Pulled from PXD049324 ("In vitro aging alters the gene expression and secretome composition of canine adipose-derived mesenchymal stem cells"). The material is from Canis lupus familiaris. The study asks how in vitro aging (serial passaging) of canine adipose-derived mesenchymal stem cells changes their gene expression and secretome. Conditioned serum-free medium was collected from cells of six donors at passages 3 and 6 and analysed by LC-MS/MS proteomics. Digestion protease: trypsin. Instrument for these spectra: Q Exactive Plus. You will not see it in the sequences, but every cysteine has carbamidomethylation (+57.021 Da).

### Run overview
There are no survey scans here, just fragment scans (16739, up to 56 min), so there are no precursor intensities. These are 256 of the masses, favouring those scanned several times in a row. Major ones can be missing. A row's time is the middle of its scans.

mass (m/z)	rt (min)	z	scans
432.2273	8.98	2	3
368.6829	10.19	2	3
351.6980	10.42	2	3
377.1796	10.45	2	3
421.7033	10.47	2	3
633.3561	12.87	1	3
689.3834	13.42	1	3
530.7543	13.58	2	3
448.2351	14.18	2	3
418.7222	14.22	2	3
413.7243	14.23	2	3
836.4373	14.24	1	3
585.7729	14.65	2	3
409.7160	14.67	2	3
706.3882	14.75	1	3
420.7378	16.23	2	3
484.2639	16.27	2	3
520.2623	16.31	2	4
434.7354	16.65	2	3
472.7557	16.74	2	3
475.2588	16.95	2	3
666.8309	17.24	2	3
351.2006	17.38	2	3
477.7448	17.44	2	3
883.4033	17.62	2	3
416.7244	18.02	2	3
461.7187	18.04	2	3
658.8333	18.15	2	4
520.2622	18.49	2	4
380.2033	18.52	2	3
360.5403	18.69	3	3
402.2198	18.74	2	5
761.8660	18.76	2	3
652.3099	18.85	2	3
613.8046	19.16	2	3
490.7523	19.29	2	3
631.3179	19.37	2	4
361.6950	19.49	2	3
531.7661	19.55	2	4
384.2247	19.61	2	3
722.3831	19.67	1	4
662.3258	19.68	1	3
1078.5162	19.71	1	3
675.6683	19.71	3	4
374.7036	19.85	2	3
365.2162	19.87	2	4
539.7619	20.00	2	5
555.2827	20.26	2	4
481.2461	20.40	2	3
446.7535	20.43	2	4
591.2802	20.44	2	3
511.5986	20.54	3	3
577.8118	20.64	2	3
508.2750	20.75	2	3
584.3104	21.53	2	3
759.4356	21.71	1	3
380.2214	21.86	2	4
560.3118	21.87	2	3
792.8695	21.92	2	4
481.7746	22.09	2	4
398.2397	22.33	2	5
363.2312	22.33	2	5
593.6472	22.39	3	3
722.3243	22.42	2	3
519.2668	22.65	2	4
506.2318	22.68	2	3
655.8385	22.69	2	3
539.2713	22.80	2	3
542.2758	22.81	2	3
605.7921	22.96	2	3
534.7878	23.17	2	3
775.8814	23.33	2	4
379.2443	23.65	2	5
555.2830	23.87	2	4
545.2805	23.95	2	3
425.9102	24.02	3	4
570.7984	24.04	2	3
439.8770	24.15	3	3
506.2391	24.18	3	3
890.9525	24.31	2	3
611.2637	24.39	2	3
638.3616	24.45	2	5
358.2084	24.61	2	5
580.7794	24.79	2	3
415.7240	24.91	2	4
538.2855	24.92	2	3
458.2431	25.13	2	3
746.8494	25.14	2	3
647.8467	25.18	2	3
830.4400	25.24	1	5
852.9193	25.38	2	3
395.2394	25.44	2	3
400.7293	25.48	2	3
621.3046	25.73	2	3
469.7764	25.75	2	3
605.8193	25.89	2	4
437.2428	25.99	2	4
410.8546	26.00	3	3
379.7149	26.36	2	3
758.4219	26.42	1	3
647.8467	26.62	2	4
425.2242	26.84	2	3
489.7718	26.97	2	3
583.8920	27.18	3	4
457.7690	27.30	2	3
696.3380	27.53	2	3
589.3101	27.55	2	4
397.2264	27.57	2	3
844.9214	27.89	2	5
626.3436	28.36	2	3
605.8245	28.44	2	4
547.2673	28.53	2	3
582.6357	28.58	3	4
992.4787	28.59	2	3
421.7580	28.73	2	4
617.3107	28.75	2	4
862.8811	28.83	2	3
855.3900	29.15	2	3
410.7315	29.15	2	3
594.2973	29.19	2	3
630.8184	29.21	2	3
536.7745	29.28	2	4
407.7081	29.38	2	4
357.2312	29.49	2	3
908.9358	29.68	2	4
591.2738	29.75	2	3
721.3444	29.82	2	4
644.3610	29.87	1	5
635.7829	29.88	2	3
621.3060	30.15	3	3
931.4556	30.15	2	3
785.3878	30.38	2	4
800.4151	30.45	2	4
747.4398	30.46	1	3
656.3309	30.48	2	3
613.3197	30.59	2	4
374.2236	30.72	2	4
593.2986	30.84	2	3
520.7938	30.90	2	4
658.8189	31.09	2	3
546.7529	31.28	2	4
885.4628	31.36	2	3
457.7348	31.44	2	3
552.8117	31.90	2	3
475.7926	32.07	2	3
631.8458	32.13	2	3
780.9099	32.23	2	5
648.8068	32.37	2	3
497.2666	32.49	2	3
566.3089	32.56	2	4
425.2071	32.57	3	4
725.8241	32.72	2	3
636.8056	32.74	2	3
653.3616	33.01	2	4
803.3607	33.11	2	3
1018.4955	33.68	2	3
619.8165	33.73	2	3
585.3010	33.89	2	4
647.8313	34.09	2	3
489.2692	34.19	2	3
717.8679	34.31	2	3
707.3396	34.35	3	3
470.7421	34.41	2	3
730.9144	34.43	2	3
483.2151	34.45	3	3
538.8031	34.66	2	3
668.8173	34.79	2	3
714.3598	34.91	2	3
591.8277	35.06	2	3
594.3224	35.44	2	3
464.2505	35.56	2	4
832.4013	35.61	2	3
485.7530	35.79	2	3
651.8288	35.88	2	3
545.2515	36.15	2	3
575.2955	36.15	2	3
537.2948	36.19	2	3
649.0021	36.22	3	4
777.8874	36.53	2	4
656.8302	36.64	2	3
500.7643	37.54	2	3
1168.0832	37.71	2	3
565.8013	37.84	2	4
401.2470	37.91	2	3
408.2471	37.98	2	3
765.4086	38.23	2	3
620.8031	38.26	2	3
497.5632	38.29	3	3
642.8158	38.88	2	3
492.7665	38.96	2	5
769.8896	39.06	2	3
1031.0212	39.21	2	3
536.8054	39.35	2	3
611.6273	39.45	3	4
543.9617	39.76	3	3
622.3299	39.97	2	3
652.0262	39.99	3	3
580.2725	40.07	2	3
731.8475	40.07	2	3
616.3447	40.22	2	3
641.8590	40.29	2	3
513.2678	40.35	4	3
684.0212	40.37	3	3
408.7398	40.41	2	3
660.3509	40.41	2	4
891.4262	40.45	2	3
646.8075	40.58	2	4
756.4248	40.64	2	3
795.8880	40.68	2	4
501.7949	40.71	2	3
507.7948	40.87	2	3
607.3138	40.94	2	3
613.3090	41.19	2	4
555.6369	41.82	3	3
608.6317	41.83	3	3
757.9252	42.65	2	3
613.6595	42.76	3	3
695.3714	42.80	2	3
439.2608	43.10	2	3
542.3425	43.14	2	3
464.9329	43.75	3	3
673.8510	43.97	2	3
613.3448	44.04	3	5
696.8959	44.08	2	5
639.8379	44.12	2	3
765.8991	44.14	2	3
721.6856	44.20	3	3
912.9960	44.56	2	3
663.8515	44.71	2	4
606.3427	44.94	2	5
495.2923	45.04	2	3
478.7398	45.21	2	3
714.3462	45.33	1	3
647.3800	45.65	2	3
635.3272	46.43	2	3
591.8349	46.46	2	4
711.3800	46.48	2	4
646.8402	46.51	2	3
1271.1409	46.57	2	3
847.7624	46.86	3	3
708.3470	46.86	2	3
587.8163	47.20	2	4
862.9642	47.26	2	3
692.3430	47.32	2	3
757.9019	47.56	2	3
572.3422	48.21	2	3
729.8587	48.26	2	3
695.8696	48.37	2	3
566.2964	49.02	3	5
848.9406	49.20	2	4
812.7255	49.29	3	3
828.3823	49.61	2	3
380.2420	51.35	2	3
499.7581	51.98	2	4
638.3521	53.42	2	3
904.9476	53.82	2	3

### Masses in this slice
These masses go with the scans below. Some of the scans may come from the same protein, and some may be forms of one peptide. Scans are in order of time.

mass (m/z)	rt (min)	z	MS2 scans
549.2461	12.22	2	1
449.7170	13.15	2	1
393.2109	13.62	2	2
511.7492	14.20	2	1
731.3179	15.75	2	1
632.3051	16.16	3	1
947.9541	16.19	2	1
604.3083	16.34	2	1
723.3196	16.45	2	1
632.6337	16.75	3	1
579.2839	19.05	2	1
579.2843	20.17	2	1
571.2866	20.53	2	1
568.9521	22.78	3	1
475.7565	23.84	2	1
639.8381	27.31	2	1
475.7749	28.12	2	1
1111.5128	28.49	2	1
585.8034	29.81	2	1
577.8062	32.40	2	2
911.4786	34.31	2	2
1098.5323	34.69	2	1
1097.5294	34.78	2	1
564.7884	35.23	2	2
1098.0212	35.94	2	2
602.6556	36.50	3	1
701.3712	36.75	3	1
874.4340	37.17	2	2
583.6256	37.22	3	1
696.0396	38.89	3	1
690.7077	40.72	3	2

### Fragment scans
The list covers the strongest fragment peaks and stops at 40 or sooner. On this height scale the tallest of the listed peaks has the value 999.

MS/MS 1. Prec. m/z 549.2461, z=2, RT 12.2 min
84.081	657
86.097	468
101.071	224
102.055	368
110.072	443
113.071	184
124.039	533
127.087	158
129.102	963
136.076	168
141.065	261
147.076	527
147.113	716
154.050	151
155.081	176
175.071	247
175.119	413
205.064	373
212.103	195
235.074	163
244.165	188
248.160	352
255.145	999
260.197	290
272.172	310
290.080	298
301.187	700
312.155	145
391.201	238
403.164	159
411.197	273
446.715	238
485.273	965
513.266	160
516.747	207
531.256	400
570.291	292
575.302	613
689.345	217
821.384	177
Annotated peaks:
y1	147.113
y2	244.165
y3	301.187
y5	513.266
y6	570.291
y9	821.384
y9(2+)	411.197
y10(2+)	446.715
b2	205.064
y1-H2O	129.102
b2-CH4SO	141.065
b3-CH4SO	212.103
precursor-CH4SO(2+)	516.747
imm(K-NH3)	84.081
imm(H)	110.072
Best candidate: GM[+15.9949]AGGHGPDGPK at M+1
Probability correct: 99%

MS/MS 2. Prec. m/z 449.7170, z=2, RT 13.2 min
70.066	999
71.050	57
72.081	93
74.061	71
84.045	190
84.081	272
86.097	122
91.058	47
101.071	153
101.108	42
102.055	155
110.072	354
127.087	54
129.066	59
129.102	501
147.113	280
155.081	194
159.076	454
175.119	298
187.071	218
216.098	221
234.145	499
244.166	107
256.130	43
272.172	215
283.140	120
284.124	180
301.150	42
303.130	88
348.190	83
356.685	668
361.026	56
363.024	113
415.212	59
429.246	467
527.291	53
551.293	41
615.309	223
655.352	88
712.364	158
Annotated peaks:
y1	147.113
y4	429.246
y6	615.309
y7	712.364
y7(2+)	356.685
b2	187.071
b3	284.124
y1-H2O	129.102
a2	159.076
a3	256.130
PG-CO internal	127.087
PG internal	155.081
PGQ internal	283.140
imm(P)	70.066
imm(E-H2O)	84.045
imm(K-NH3)	84.081
imm(Q)	101.071
imm(K)	101.108
imm(E)	102.055
Best candidate: GEPGEPGQK
Probability correct: 98%

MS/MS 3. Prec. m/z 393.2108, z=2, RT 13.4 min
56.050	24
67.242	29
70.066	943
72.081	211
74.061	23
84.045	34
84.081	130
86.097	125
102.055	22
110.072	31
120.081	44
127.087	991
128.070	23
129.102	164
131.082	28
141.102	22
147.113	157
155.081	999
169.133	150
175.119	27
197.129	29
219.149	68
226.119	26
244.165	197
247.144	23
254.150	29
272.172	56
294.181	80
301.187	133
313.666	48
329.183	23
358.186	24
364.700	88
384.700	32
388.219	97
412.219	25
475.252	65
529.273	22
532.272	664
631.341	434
Annotated peaks:
y1	147.113
y2	244.165
y3	301.187
y4	388.219
y5	475.252
y6	532.272
y7	631.341
y8(2+)	364.700
b2	155.081
b3	254.150
y1-H2O	129.102
a2	127.087
precursor-NH3(2+)	384.700
PV-CO internal	169.133
PV internal	197.129
imm(P)	70.066
imm(V)	72.081
imm(K-NH3)	84.081
Best candidate: GPVGSSGPK
Probability correct: 99%

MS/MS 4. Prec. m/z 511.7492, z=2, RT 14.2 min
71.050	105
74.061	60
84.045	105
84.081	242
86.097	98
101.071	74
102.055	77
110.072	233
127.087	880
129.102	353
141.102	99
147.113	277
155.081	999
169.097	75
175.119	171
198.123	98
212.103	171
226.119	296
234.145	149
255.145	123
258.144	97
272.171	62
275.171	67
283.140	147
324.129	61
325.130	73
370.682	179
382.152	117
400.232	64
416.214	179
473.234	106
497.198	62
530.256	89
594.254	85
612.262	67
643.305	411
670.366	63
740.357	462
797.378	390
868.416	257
Annotated peaks:
y1	147.113
y4	416.214
y5	473.234
y6	530.256
y7	643.305
y8	740.357
y8(2+)	370.682
y9	797.378
y10	868.416
b2	155.081
b3	226.119
b4	283.140
y1-H2O	129.102
a2	127.087
a3	198.123
a4	255.145
PA-CO internal	141.102
PA internal	169.097
GGP internal	212.103
P[+15.9949]GGPGD internal	497.198
imm(K-NH3)	84.081
Best candidate: GPAGPP[+15.9949]GGPGDK
Probability correct: 90%

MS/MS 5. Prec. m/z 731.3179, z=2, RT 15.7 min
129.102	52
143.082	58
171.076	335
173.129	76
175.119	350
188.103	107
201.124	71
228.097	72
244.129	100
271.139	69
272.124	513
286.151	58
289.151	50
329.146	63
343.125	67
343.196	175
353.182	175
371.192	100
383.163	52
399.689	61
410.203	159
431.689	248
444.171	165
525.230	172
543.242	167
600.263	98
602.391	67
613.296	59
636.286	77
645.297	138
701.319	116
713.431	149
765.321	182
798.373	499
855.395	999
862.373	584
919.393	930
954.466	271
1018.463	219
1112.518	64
Annotated peaks:
y1	175.119
y7	765.321
y7(2+)	383.163
y8	862.373
y8(2+)	431.689
y9	919.393
y10	1018.463
y13(2+)	645.297
b4	343.125
b5	444.171
b6	543.242
b7	600.263
y2-H2O	286.151
y7-CH4SO	701.319
y8-CH4SO	798.373
y8-CH4SO(2+)	399.689
y9-CH4SO	855.395
y10-CH4SO	954.466
y13-CH4SO(2+)	613.296
y13-H2O(2+)	636.286
b6-H2O	525.230
P[+15.9949]G-CO internal	143.082
P[+15.9949]G internal	171.076
TV-CO internal	173.129
TV internal	201.124
P[+15.9949]GT internal	272.124
P[+15.9949]GTV internal	371.192
Best candidate: GDP[+15.9949]GTVGPP[+15.9949]GSM[+15.9949]GER
Probability correct: 70%

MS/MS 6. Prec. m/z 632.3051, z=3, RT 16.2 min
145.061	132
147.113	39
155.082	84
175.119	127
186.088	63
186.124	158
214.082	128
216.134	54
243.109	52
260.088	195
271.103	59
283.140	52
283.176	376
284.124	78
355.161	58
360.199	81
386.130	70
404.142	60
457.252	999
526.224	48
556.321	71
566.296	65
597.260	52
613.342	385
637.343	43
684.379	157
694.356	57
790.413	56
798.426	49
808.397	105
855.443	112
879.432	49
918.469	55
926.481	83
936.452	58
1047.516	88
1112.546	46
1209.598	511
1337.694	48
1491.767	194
Annotated peaks:
y1	175.119
y3	360.199
y4	457.252
y5	556.321
y6	613.342
y7	684.379
y8	798.426
y9	855.443
y10	926.481
y12	1112.546
y13	1209.598
y14	1337.694
y16	1491.767
b2	145.061
b5	404.142
b3-H2O	214.082
b4-H2O	271.103
b5-H2O	386.130
b14-H2O(2+)	597.260
PG internal	155.082
NA internal	186.088
GK internal	186.124
AGN internal	243.109
SGD internal	260.088
PGQ internal	283.140
PGK internal	283.176
PGE internal	284.124
PGEA internal	355.161
PGEAGN internal	526.224
PGKPGE internal	566.296
Best candidate: GSSGDPGKPGEAGNAGVPGQR
Probability correct: 99%

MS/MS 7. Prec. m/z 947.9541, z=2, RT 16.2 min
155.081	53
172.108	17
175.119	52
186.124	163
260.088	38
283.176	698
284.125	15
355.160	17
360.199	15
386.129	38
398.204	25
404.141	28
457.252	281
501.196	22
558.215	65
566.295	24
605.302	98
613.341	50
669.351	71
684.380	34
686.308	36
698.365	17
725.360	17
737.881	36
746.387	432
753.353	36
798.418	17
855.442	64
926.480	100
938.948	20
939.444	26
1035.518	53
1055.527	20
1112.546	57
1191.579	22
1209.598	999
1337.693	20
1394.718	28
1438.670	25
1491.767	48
Same neutral mass as scan 6, in a different charge state and at about the same time. The peaks in common include that scan's y7, y8, y9, y10, y12, y13, y14 and y16.
Annotated peaks:
y1	175.119
y3	360.199
y4	457.252
y6	613.341
y7	684.380
y8	798.418
y9	855.442
y10	926.480
y11	1055.527
y12	1112.546
y13	1209.598
y13(2+)	605.302
y14	1337.693
y14(2+)	669.351
y15	1394.718
y16	1491.767
y16(2+)	746.387
b5	404.141
b6	501.196
b7	558.215
b8	686.308
y13-H2O	1191.579
y16-NH3(2+)	737.881
b5-H2O	386.129
precursor-H2O(2+)	938.948
precursor-NH3(2+)	939.444
PG internal	155.081
GK internal	186.124
SGD internal	260.088
PGK internal	283.176
PGE internal	284.125
PGEA internal	355.160
DPGK internal	398.204
PGKPGE internal	566.295
Best candidate: GSSGDPGKPGEAGNAGVPGQR
Probability correct: 99%

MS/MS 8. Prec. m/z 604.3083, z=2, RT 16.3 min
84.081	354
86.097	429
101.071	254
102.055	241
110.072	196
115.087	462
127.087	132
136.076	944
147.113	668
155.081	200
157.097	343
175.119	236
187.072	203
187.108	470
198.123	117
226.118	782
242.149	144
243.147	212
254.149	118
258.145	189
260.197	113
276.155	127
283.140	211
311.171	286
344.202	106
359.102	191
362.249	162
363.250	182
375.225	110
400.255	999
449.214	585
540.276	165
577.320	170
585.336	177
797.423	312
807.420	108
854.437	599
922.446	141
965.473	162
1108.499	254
Annotated peaks:
y1	147.113
y4	400.255
y6	585.336
y8	797.423
y9	854.437
y11(2+)	540.276
b3	226.118
y10-NH3	965.473
a2	101.071
a3	198.123
PGV internal	254.149
GPQ internal	283.140
imm(K-NH3)	84.081
Best candidate: AGPQGPDGQPGVK
Probability correct: 99%

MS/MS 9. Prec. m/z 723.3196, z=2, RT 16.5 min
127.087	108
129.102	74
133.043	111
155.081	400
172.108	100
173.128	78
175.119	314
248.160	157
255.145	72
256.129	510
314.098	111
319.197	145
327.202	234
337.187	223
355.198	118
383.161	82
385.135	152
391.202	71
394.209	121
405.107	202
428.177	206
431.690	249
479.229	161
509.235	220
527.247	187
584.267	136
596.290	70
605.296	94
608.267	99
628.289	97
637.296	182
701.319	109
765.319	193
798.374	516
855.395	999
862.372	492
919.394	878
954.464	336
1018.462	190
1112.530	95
Annotated peaks:
y1	175.119
y7	765.319
y7(2+)	383.161
y8	862.372
y8(2+)	431.690
y9	919.394
y10	1018.462
y13(2+)	637.296
b5	428.177
b6	527.247
b7	584.267
y7-CH4SO	701.319
y8-CH4SO	798.374
y9-CH4SO	855.395
y10-CH4SO	954.464
y12-CH4SO	1112.530
y13-CH4SO(2+)	605.296
y13-H2O(2+)	628.289
b6-H2O	509.235
PGT internal	256.129
PGTV internal	355.198
Best candidate: GDPGTVGPP[+15.9949]GSM[+15.9949]GER
Probability correct: 35%

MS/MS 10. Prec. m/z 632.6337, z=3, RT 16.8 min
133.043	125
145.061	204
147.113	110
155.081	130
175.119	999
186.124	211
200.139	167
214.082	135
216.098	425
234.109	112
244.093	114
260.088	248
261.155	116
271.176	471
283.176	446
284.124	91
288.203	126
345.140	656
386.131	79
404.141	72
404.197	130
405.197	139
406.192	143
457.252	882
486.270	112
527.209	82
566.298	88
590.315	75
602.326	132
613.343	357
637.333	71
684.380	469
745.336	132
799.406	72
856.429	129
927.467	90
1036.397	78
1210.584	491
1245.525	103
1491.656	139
Against scan 7, the neutral mass is about 0.99 Da heavier. Recurring here: scan 7's b5, y1, y4, y6 and y7. Moved by the same mass: that scan's y8 to 799.406, y9 to 856.429, y10 to 927.467, y13 to 1210.584.
Annotated peaks:
y1	175.119
y4	457.252
y6	613.343
y7	684.380
y8	799.406
y9	856.429
y10	927.467
y13	1210.584
b2	145.061
b5	404.141
b3-H2O	214.082
b5-H2O	386.131
PG internal	155.081
GK internal	186.124
AGN[+0.9840] internal	244.093
SGD internal	260.088
PGK internal	283.176
PGE internal	284.124
PGEAGN[+0.9840] internal	527.209
PGKPGE internal	566.298
Best candidate: GSSGDPGKPGEAGN[+0.9840]AGVPGQR
Probability correct: 99%

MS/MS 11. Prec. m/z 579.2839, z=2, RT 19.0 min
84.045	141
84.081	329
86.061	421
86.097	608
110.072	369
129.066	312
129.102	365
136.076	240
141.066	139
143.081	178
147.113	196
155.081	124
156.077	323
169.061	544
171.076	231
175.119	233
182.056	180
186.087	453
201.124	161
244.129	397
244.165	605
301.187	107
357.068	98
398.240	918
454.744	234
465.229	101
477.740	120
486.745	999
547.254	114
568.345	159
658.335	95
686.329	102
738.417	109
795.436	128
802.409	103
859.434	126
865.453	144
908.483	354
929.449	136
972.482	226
Annotated peaks:
y1	147.113
y2	244.165
y3	301.187
y4	398.240
y6	568.345
y8	802.409
y9	859.434
y10	972.482
y10(2+)	486.745
b2	186.087
y1-H2O	129.102
y8-CH4SO	738.417
y9-CH4SO	795.436
y10-CH4SO	908.483
y10-CH4SO(2+)	454.744
y10-H2O(2+)	477.740
b2-NH3	169.061
P[+15.9949]G-CO internal	143.081
PG internal	155.081
P[+15.9949]G internal	171.076
imm(Q-NH3)	84.045
imm(K-NH3)	84.081
imm(L/I)	86.097
Best candidate: GQP[+15.9949]GSM[+15.9949]GLPGPK
Probability correct: 90%

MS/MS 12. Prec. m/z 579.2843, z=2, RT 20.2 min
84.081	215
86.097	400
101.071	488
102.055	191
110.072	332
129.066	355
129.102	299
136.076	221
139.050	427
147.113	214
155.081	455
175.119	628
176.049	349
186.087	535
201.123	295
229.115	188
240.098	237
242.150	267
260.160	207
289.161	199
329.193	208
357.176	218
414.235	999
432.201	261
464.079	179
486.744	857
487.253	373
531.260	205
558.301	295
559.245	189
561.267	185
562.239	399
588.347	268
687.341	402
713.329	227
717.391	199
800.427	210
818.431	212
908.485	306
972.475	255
Annotated peaks:
y1	147.113
y2	260.160
y4	414.235
y10	972.475
y10(2+)	486.744
b2	186.087
y1-H2O	129.102
y2-H2O	242.150
imm(K-NH3)	84.081
imm(L/I)	86.097
imm(Q)	101.071
Best candidate: GQP[+15.9949]GSMGLPGP[+15.9949]K
Probability correct: 20%
Alternative assignments: GQPGSM[+15.9949]GLPGP[+15.9949]K, 15%

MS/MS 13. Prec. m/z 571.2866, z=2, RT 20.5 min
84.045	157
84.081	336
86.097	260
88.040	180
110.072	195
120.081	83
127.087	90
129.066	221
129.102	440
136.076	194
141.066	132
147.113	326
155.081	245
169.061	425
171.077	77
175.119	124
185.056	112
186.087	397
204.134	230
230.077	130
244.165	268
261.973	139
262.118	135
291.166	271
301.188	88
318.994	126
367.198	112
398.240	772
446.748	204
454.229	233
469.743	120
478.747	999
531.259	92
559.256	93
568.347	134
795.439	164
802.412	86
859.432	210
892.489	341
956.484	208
Relative to scan 11, the neutral mass is about 15.99 Da lighter. The peaks in common include scan 11's b2, y1, y2, y3, y4, y6, y8 and y9. Moved by the same mass, divided by the ion's charge: that scan's y10 to 956.484, y10(2+) to 478.747.
Annotated peaks:
y1	147.113
y2	244.165
y3	301.188
y4	398.240
y6	568.347
y8	802.412
y9	859.432
y10	956.484
y10(2+)	478.747
b2	186.087
y1-H2O	129.102
y9-CH4SO	795.439
y10-CH4SO	892.489
y10-CH4SO(2+)	446.748
y10-H2O(2+)	469.743
b2-NH3	169.061
PG-CO internal	127.087
PG internal	155.081
PGSM[+15.9949]GL internal	559.256
imm(Q-NH3)	84.045
imm(K-NH3)	84.081
imm(L/I)	86.097
Best candidate: GQPGSM[+15.9949]GLPGPK
Probability correct: 99%

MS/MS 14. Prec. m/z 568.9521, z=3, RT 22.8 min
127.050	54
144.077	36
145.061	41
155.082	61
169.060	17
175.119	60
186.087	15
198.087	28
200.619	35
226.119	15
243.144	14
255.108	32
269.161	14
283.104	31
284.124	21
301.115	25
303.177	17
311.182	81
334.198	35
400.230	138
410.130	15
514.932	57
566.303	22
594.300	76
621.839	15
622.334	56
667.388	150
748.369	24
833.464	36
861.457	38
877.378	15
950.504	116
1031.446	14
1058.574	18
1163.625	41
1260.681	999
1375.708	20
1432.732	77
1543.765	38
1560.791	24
Annotated peaks:
y1	175.119
y3	303.177
y4	400.230
y4(2+)	200.619
y7	667.388
y7(2+)	334.198
y10	950.504
y12	1163.625
y13	1260.681
y14	1375.708
y15	1432.732
y16	1560.791
b2	145.061
y13-H2O(2+)	621.839
y13-NH3(2+)	622.334
y16-NH3	1543.765
b2-H2O	127.050
b3-H2O	255.108
PG internal	155.082
QG internal	186.087
PGA internal	226.119
PGE internal	284.124
QGD internal	301.115
PGR internal	311.182
PGRPGE internal	594.300
Best candidate: GSQGDPGRPGEPGLPGAR
Probability correct: 99%

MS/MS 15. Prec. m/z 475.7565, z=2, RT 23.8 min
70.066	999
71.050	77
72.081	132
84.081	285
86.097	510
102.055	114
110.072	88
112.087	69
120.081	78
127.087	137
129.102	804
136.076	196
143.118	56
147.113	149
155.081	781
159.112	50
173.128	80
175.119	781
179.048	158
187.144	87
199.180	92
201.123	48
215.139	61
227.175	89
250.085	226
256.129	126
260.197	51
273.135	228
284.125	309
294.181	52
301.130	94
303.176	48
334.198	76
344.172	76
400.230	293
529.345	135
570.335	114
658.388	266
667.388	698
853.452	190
Compared with scan 14, this peptide measures about 754.34 Da lighter. Shared peaks include scan 14's y1, y3, y4, y7 and y7(2+).
Annotated peaks:
y1	175.119
y3	303.176
y4	400.230
y6	570.335
y7	667.388
y7(2+)	334.198
y9	853.452
b2	155.081
b3	284.125
a2	127.087
a3	256.129
imm(P)	70.066
imm(L/I)	86.097
imm(E)	102.055
imm(R-NH3)	112.087
Best candidate: PGEPGLPGAR
Probability correct: 99%

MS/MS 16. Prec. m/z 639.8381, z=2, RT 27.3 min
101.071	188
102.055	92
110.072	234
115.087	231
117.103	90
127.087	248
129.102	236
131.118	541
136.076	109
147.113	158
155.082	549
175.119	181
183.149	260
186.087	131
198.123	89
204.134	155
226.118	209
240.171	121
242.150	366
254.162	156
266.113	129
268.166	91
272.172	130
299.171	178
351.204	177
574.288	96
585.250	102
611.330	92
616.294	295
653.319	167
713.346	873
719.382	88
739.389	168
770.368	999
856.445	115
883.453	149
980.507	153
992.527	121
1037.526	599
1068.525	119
Annotated peaks:
y1	147.113
y2	204.134
y6	616.294
y7	713.346
y8	770.368
y9	883.453
y10	980.507
y11	1037.526
b2	242.150
b3	299.171
y1-H2O	129.102
y12-H2O(2+)	574.288
GP-CO internal	127.087
GP internal	155.082
QG internal	186.087
GPI internal	268.166
imm(Q)	101.071
imm(E)	102.055
Best candidate: IQGPIGPPGEEGK
Probability correct: 99%

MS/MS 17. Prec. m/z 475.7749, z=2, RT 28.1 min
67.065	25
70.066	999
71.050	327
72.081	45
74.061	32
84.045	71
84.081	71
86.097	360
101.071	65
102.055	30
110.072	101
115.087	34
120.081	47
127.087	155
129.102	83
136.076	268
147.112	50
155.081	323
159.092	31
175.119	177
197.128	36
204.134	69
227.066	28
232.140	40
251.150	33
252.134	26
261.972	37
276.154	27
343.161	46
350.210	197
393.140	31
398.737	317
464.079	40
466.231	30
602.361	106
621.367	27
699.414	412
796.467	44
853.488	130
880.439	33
Annotated peaks:
y1	175.119
y6	602.361
y7	699.414
y7(2+)	350.210
y8	796.467
y8(2+)	398.737
y9	853.488
b2	155.081
b3	252.134
a2	127.087
imm(P)	70.066
imm(L/I)	86.097
Best candidate: PGPPGSIGIR
Probability correct: 99%

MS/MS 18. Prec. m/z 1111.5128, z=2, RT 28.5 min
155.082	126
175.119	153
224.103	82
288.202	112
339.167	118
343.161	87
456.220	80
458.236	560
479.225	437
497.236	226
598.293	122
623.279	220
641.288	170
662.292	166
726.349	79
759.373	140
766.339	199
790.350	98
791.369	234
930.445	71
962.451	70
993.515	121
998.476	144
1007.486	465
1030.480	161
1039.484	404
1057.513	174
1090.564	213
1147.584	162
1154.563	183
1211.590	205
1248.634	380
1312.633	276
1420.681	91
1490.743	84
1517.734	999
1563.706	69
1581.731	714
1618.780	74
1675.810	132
Annotated peaks:
y1	175.119
y4	458.236
y6	662.292
y7	790.350
y10	1057.513
y11	1154.563
y12	1211.590
y13	1312.633
y16	1581.731
y16(2+)	791.369
y20(2+)	962.451
y22(2+)	1039.484
b8	641.288
y6-CH4SO	598.293
y7-CH4SO	726.349
y10-CH4SO	993.515
y11-CH4SO	1090.564
y12-CH4SO	1147.584
y13-CH4SO	1248.634
y15-CH4SO	1420.681
y16-CH4SO	1517.734
y16-CH4SO(2+)	759.373
y17-CH4SO	1618.780
y18-CH4SO	1675.810
y20-CH4SO(2+)	930.445
y22-CH4SO(2+)	1007.486
y22-H2O(2+)	1030.480
b3-H2O	224.103
b8-H2O	623.279
PG internal	155.082
SPGP internal	339.167
PSGT internal	343.161
PGPSGT internal	497.236
Best candidate: GSPGPSGTPGDTGPPGLQGM[+15.9949]PGER
Probability correct: 90%

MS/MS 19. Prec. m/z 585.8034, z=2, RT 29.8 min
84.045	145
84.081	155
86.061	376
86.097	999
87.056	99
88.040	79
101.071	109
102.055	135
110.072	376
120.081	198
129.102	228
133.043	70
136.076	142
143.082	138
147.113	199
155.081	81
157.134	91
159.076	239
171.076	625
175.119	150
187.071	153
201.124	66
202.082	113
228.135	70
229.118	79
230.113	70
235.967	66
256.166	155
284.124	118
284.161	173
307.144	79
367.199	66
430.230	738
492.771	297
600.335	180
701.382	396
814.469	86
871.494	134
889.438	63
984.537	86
Annotated peaks:
y1	147.113
y4	430.230
y6	600.335
y7	701.382
y8	814.469
y9	871.494
y10	984.537
y10(2+)	492.771
b2	187.071
y1-H2O	129.102
a2	159.076
P[+15.9949]G-CO internal	143.082
PG internal	155.081
P[+15.9949]G internal	171.076
PGE internal	284.124
P[+15.9949]GI internal	284.161
imm(E-H2O)	84.045
imm(K-NH3)	84.081
imm(L/I)	86.097
imm(E)	102.055
Best candidate: GEP[+15.9949]GITGLPGEK
Probability correct: 75%

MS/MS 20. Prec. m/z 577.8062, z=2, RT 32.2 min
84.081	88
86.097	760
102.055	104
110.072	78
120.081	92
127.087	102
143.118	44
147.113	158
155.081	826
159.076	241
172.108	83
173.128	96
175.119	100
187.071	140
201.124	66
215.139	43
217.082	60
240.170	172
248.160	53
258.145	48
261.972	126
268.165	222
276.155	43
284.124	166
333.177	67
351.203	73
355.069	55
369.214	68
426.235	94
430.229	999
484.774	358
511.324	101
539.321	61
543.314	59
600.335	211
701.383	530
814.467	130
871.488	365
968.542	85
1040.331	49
Annotated peaks:
y1	147.113
y2	276.155
y3	333.177
y4	430.229
y5	543.314
y6	600.335
y7	701.383
y8	814.467
y9	871.488
y10	968.542
y10(2+)	484.774
b2	187.071
b3	284.124
y2-H2O	258.145
a2	159.076
PG-CO internal	127.087
PG internal	155.081
IT internal	215.139
PGI internal	268.165
PGIT internal	369.214
PGITG internal	426.235
PGITGL internal	539.321
imm(K-NH3)	84.081
imm(L/I)	86.097
imm(E)	102.055
Best candidate: GEPGITGLPGEK
Probability correct: 99%

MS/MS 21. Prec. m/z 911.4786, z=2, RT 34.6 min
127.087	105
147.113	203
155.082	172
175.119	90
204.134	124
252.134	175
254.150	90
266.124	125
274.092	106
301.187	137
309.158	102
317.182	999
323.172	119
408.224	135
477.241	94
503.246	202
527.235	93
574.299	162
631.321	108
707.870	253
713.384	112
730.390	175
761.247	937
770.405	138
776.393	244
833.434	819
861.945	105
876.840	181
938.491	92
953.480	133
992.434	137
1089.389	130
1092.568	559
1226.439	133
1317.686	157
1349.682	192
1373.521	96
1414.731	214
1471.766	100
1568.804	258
Annotated peaks:
y1	147.113
y2	204.134
y3	317.182
y5	503.246
y7	713.384
y8	770.405
y10	938.491
y12	1092.568
y15	1317.686
y16	1414.731
y16(2+)	707.870
y17	1471.766
y18	1568.804
y19(2+)	833.434
y20(2+)	861.945
b3	254.150
b5	408.224
b9	730.390
y18-NH3(2+)	776.393
GP-CO internal	127.087
GP internal	155.082
GPP internal	252.134
GPPG internal	309.158
PPGA internal	323.172
Best candidate: VGPPGPPGAPGPAGPLGEP[+15.9949]GK
Probability correct: 75%

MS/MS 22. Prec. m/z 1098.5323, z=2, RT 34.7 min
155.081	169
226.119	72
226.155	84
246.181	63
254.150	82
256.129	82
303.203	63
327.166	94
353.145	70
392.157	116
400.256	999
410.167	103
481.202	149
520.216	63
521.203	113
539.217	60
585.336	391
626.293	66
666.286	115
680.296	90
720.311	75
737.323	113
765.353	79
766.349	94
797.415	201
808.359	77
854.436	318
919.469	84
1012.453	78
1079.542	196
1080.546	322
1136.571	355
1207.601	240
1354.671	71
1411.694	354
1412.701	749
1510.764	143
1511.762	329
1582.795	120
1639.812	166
Annotated peaks:
y2	246.181
y3	303.203
y4	400.256
y6	585.336
y8	797.415
y9	854.436
y11	1079.542
y12	1136.571
y13	1207.601
y14	1354.671
y15	1411.694
y16	1510.764
b8-H2O	666.286
b9-H2O	765.353
GP internal	155.081
PQ internal	226.119
PGV internal	254.150
GPT internal	256.129
PTGA internal	327.166
y11 M+1	1080.546
y15 M+1	1412.701
y16 M+1	1511.762
Best candidate: GENGPTGAVGFAGPQGPDGQPGVK at M+2
Probability correct: 99%

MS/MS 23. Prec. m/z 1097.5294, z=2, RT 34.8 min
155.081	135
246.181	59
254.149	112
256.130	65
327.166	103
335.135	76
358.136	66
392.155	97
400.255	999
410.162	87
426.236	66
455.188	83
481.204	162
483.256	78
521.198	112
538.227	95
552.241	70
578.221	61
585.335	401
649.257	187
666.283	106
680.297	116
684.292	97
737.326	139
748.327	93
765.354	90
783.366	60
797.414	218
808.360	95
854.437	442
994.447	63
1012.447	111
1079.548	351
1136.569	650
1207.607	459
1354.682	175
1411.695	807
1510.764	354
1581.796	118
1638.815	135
Against scan 8, this peptide measures about 986.44 Da heavier. Recurring here: scan 8's y4, y6, y8 and y9.
Annotated peaks:
y2	246.181
y4	400.255
y6	585.335
y8	797.414
y9	854.437
y11	1079.548
y12	1136.569
y13	1207.607
y14	1354.682
y15	1411.695
y16	1510.764
y17	1581.796
y18	1638.815
b4	358.136
b5	455.188
b8	684.292
b9	783.366
b6-H2O	538.227
b8-H2O	666.283
b9-H2O	765.354
GP internal	155.081
PGV internal	254.149
GPT internal	256.130
PTGA internal	327.166
PTGAV internal	426.236
PTGAVG internal	483.256
PQGPDG internal	552.241
Best candidate: GENGPTGAVGFAGPQGPDGQPGVK
Probability correct: 99%

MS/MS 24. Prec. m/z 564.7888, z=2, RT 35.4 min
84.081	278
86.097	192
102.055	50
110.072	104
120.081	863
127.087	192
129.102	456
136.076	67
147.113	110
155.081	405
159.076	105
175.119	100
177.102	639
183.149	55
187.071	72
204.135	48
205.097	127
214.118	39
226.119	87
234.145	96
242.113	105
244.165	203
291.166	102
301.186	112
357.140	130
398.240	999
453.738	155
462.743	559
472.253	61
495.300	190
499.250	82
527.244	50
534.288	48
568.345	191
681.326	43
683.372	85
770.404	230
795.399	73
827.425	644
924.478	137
Annotated peaks:
y1	147.113
y2	244.165
y3	301.186
y4	398.240
y6	568.345
y7	683.372
y8	770.404
y9	827.425
y10	924.478
y10(2+)	462.743
b2	205.097
y1-H2O	129.102
y10-H2O(2+)	453.738
a2	177.102
PG-CO internal	127.087
PG internal	155.081
PGS internal	242.113
PGSD internal	357.140
PGSDGL internal	527.244
imm(K-NH3)	84.081
imm(L/I)	86.097
imm(F)	120.081
Best candidate: GFPGSDGLPGPK
Probability correct: 99%

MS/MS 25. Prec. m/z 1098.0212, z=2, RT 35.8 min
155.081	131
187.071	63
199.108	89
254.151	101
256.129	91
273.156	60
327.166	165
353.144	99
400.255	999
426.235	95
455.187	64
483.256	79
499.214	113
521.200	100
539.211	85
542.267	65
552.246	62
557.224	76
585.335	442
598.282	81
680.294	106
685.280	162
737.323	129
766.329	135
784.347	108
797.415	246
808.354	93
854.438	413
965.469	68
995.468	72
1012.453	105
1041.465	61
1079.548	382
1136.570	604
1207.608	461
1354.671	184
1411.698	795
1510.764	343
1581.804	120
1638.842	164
Against scan 23, the neutral mass is about 0.98 Da heavier. Recurring here: scan 23's y9, y11, y12, y13, y14, y15, y16 and y17. Moved by the same mass: scan 23's b8 to 685.280, b9 to 784.347.
Annotated peaks:
y4	400.255
y6	585.335
y8	797.415
y9	854.438
y11	1079.548
y12	1136.570
y13	1207.608
y14	1354.671
y15	1411.698
y16	1510.764
y17	1581.804
b2	187.071
b6	557.224
b8	685.280
b9	784.347
y10-NH3	965.469
b6-H2O	539.211
b9-H2O	766.329
b12-H2O	1041.465
GP internal	155.081
PT internal	199.108
PGV internal	254.151
GPT internal	256.129
PTGA internal	327.166
PTGAV internal	426.235
PTGAVG internal	483.256
Best candidate: GEN[+0.9840]GPTGAVGFAGPQGPDGQPGVK
Probability correct: 90%

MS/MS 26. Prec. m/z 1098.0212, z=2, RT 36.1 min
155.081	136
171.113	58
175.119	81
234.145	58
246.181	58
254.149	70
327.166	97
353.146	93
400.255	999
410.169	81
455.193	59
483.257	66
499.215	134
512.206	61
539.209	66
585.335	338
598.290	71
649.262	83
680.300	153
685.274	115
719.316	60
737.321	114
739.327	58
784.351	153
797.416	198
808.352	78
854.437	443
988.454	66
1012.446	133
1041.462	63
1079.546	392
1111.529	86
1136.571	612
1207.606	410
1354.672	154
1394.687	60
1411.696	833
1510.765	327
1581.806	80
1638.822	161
The same precursor as scan 25 and at about the same time. The peaks in common include scan 25's y9, y11, y12, y13, y14, y15, y16 and y17.
Annotated peaks:
y2	246.181
y4	400.255
y6	585.335
y8	797.416
y9	854.437
y11	1079.546
y12	1136.571
y13	1207.606
y14	1354.672
y15	1411.696
y16	1510.765
y17	1581.806
y18	1638.822
b8	685.274
b9	784.351
b6-H2O	539.209
b12-H2O	1041.462
GP internal	155.081
AV internal	171.113
PGV internal	254.149
PTGA internal	327.166
PTGAVG internal	483.257
Best candidate: GEN[+0.9840]GPTGAVGFAGPQGPDGQPGVK
Probability correct: 90%

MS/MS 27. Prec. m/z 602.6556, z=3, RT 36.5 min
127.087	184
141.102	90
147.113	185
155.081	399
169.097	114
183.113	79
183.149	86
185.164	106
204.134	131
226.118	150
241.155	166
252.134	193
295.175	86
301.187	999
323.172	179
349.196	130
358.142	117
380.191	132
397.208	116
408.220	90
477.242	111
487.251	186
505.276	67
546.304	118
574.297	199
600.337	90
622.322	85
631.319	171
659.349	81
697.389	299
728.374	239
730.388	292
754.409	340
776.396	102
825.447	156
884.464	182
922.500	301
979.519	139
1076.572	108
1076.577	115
Annotated peaks:
y1	147.113
y2	204.134
y3	301.187
y5	487.251
y6	600.337
y7	697.389
y7(2+)	349.196
y8	754.409
y9	825.447
y10	922.500
y11	979.519
y12	1076.572
b5	408.220
b6	505.276
b8	659.349
b9	730.388
b11	884.464
GP-CO internal	127.087
AP-CO internal	141.102
GP internal	155.081
AP internal	169.097
PGA internal	226.118
GPP internal	252.134
PPGA internal	323.172
PGAPG internal	380.191
PLGE internal	397.208
PGPPGA internal	477.242
Best candidate: VGPPGPPGAPGPAGPLGEPGK
Probability correct: 99%

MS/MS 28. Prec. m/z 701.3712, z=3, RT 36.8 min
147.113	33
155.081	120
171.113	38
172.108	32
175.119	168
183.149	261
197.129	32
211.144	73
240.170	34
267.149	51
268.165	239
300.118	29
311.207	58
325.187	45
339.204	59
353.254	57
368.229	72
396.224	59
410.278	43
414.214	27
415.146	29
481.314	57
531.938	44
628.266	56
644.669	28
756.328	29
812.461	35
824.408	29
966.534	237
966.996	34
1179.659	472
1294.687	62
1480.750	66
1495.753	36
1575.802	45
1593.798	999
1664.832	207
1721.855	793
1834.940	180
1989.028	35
Annotated peaks:
y1	175.119
y8	812.461
y10	966.534
y12	1179.659
y13	1294.687
y15	1480.750
y16	1593.798
y17	1664.832
y18	1721.855
y19	1834.940
y20(3+)	644.669
y21	1989.028
b2	171.113
b3	268.165
y17-NH3(2+)	824.408
a3	240.170
GP internal	155.081
PL-CO internal	183.149
PL internal	211.144
P[+15.9949]GE internal	300.118
GPLG internal	325.187
PLGA internal	339.204
P[+15.9949]GED internal	415.146
P[+15.9949]GEDGR internal	628.266
Best candidate: LGPLGAP[+15.9949]GEDGRPGPP[+15.9949]GSIGIR
Probability correct: 70%

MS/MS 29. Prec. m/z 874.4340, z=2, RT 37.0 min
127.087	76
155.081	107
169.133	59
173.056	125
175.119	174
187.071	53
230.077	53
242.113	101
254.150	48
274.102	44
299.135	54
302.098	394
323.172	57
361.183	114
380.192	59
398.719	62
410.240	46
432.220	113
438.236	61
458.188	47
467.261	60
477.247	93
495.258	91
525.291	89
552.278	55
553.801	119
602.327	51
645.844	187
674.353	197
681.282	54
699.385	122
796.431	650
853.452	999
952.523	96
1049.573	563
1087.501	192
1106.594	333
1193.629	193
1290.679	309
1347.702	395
Annotated peaks:
y1	175.119
y3	361.183
y4	432.220
y6	602.327
y7	699.385
y8	796.431
y9	853.452
y10	952.523
y11	1049.573
y11(2+)	525.291
y12	1106.594
y12(2+)	553.801
y13	1193.629
y14	1290.679
y14(2+)	645.844
y15	1347.702
y15(2+)	674.353
b2	173.056
b3	302.098
b5	458.188
b8-H2O	681.282
a3	274.102
GP-CO internal	127.087
GP internal	155.081
GE internal	187.071
GPS internal	242.113
VGP internal	254.150
GPSG internal	299.135
PSGPV internal	438.236
PSGPVG internal	495.258
Best candidate: DGEVGPSGPVGPPGLAGER
Probability correct: 99%

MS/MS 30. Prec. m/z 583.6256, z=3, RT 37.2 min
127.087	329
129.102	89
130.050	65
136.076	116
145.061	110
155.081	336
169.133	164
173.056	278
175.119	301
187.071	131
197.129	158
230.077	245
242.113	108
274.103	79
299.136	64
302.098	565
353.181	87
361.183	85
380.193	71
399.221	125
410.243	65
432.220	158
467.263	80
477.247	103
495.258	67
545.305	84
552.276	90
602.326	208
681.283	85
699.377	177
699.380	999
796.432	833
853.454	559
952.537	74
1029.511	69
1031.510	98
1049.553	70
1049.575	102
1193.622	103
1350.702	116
Annotated peaks:
y1	175.119
y3	361.183
y4	432.220
y5	545.305
y6	602.326
y7	699.377
y8	796.432
y9	853.454
y11	1049.575
y13	1193.622
b2	173.056
b3	302.098
b8-H2O	681.283
a2	145.061
a3	274.103
GP-CO internal	127.087
GP internal	155.081
PV-CO internal	169.133
GE internal	187.071
PV internal	197.129
GPS internal	242.113
GPSG internal	299.136
PSGPVG internal	495.258
Best candidate: DGEVGPSGPVGPPGLAGER at M+1
Probability correct: 99%

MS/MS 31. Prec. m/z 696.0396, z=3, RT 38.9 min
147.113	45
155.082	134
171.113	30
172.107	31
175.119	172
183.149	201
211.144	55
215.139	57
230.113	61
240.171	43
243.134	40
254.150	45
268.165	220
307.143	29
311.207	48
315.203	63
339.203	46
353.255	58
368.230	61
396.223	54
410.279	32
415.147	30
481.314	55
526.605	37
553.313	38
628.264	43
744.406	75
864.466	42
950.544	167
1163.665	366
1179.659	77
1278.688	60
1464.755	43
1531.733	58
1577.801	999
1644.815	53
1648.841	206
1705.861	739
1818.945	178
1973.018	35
Annotated peaks:
y1	175.119
y10	950.544
y12	1163.665
y13	1278.688
y15	1464.755
y16	1577.801
y17	1648.841
y18	1705.861
y19	1818.945
y21	1973.018
b2	171.113
b3	268.165
a3	240.171
GP internal	155.082
PL-CO internal	183.149
PL internal	211.144
PLGA internal	339.203
P[+15.9949]GED internal	415.147
P[+15.9949]GEDGR internal	628.264
Best candidate: LGPLGAP[+15.9949]GEDGRPGPPGSIGIR
Probability correct: 90%

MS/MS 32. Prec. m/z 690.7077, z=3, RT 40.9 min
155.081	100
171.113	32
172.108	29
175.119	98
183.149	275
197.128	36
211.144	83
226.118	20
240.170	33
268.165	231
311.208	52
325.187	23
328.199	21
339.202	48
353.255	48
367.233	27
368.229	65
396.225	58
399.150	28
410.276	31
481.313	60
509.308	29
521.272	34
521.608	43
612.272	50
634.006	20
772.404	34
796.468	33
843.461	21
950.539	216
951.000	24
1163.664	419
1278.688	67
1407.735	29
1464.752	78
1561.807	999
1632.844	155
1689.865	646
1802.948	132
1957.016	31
Relative to scan 31, the neutral mass is about 16.00 Da lighter. Recurring here: that scan's b2, b3, y1, y10, y12, y13 and y15. Moved by the same mass: that scan's y16 to 1561.807, y17 to 1632.844, y18 to 1689.865, y19 to 1802.948, y21 to 1957.016.
Annotated peaks:
y1	175.119
y8	796.468
y10	950.539
y12	1163.664
y13	1278.688
y14	1407.735
y15	1464.752
y16	1561.807
y17	1632.844
y18	1689.865
y19	1802.948
y20(3+)	634.006
y21	1957.016
b2	171.113
b3	268.165
b6	509.308
y3-NH3	328.199
y16-H2O(2+)	772.404
a3	240.170
a6	481.313
GP internal	155.081
PL-CO internal	183.149
PL internal	211.144
GAP internal	226.118
GPLG internal	325.187
PLGA internal	339.202
PGED internal	399.150
PGEDGR internal	612.272
Best candidate: LGPLGAPGEDGRPGPPGSIGIR
Probability correct: 99%

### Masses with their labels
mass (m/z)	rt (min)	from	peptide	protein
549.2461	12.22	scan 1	GM[+15.9949]AGGHGPDGPK at M+1	COL5A2
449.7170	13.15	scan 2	GEPGEPGQK	COL5A2
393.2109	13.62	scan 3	GPVGSSGPK	COL5A2
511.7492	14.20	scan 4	GPAGPP[+15.9949]GGPGDK	COL5A2
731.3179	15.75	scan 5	GDP[+15.9949]GTVGPP[+15.9949]GSM[+15.9949]GER (uncertain)	COL5A2, if the peptide is right
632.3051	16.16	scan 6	GSSGDPGKPGEAGNAGVPGQR	COL5A2
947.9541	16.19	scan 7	GSSGDPGKPGEAGNAGVPGQR	COL5A2
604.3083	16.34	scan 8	AGPQGPDGQPGVK	COL5A2
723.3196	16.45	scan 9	GDPGTVGPP[+15.9949]GSM[+15.9949]GER (only a guess)	COL5A2, if the peptide is right
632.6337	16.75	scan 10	GSSGDPGKPGEAGN[+0.9840]AGVPGQR	COL5A2
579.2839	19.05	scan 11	GQP[+15.9949]GSM[+15.9949]GLPGPK	COL5A2
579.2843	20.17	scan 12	GQP[+15.9949]GSMGLPGP[+15.9949]K (only a guess)	COL5A2, if the peptide is right
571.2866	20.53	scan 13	GQPGSM[+15.9949]GLPGPK	COL5A2
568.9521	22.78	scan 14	GSQGDPGRPGEPGLPGAR	COL5A2
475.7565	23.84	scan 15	PGEPGLPGAR	COL5A2
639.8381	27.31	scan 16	IQGPIGPPGEEGK	COL5A2
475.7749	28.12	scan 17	PGPPGSIGIR	COL5A2
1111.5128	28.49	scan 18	GSPGPSGTPGDTGPPGLQGM[+15.9949]PGER	COL5A2
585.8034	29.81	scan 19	GEP[+15.9949]GITGLPGEK (uncertain)	COL5A2, if the peptide is right
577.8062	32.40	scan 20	GEPGITGLPGEK	COL5A2
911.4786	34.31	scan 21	VGPPGPPGAPGPAGPLGEP[+15.9949]GK (uncertain)	COL5A2, if the peptide is right
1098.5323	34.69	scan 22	GENGPTGAVGFAGPQGPDGQPGVK at M+2	COL5A2
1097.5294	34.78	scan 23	GENGPTGAVGFAGPQGPDGQPGVK	COL5A2
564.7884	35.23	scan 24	GFPGSDGLPGPK	COL5A2
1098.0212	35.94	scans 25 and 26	GEN[+0.9840]GPTGAVGFAGPQGPDGQPGVK	COL5A2
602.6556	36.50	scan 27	VGPPGPPGAPGPAGPLGEPGK	COL5A2
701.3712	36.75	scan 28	LGPLGAP[+15.9949]GEDGRPGPP[+15.9949]GSIGIR (uncertain)	COL5A2, if the peptide is right
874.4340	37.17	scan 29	DGEVGPSGPVGPPGLAGER	COL5A2
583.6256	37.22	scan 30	DGEVGPSGPVGPPGLAGER at M+1	COL5A2
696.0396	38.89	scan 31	LGPLGAP[+15.9949]GEDGRPGPPGSIGIR	COL5A2
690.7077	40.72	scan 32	LGPLGAPGEDGRPGPPGSIGIR	COL5A2

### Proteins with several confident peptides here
- Scans 1, 2, 3, 4, 6, 7, 8, 10, 11, 13, 14, 15, 16, 17, 18, 20, 22, 23, 24, 25, 26, 27, 29, 30, 31 and 32: 18 peptides of Collagen type V alpha 2 chain (COL5A2, A0A8C0N620). These scans cover residues 490-502, 528-539, 546-572, 587-641, 647-665, 720-767, 837-869, 917-937 and 957-968 of its 1499 residues. Scans 5, 9, 12, 19, 21 and 28 may belong here too.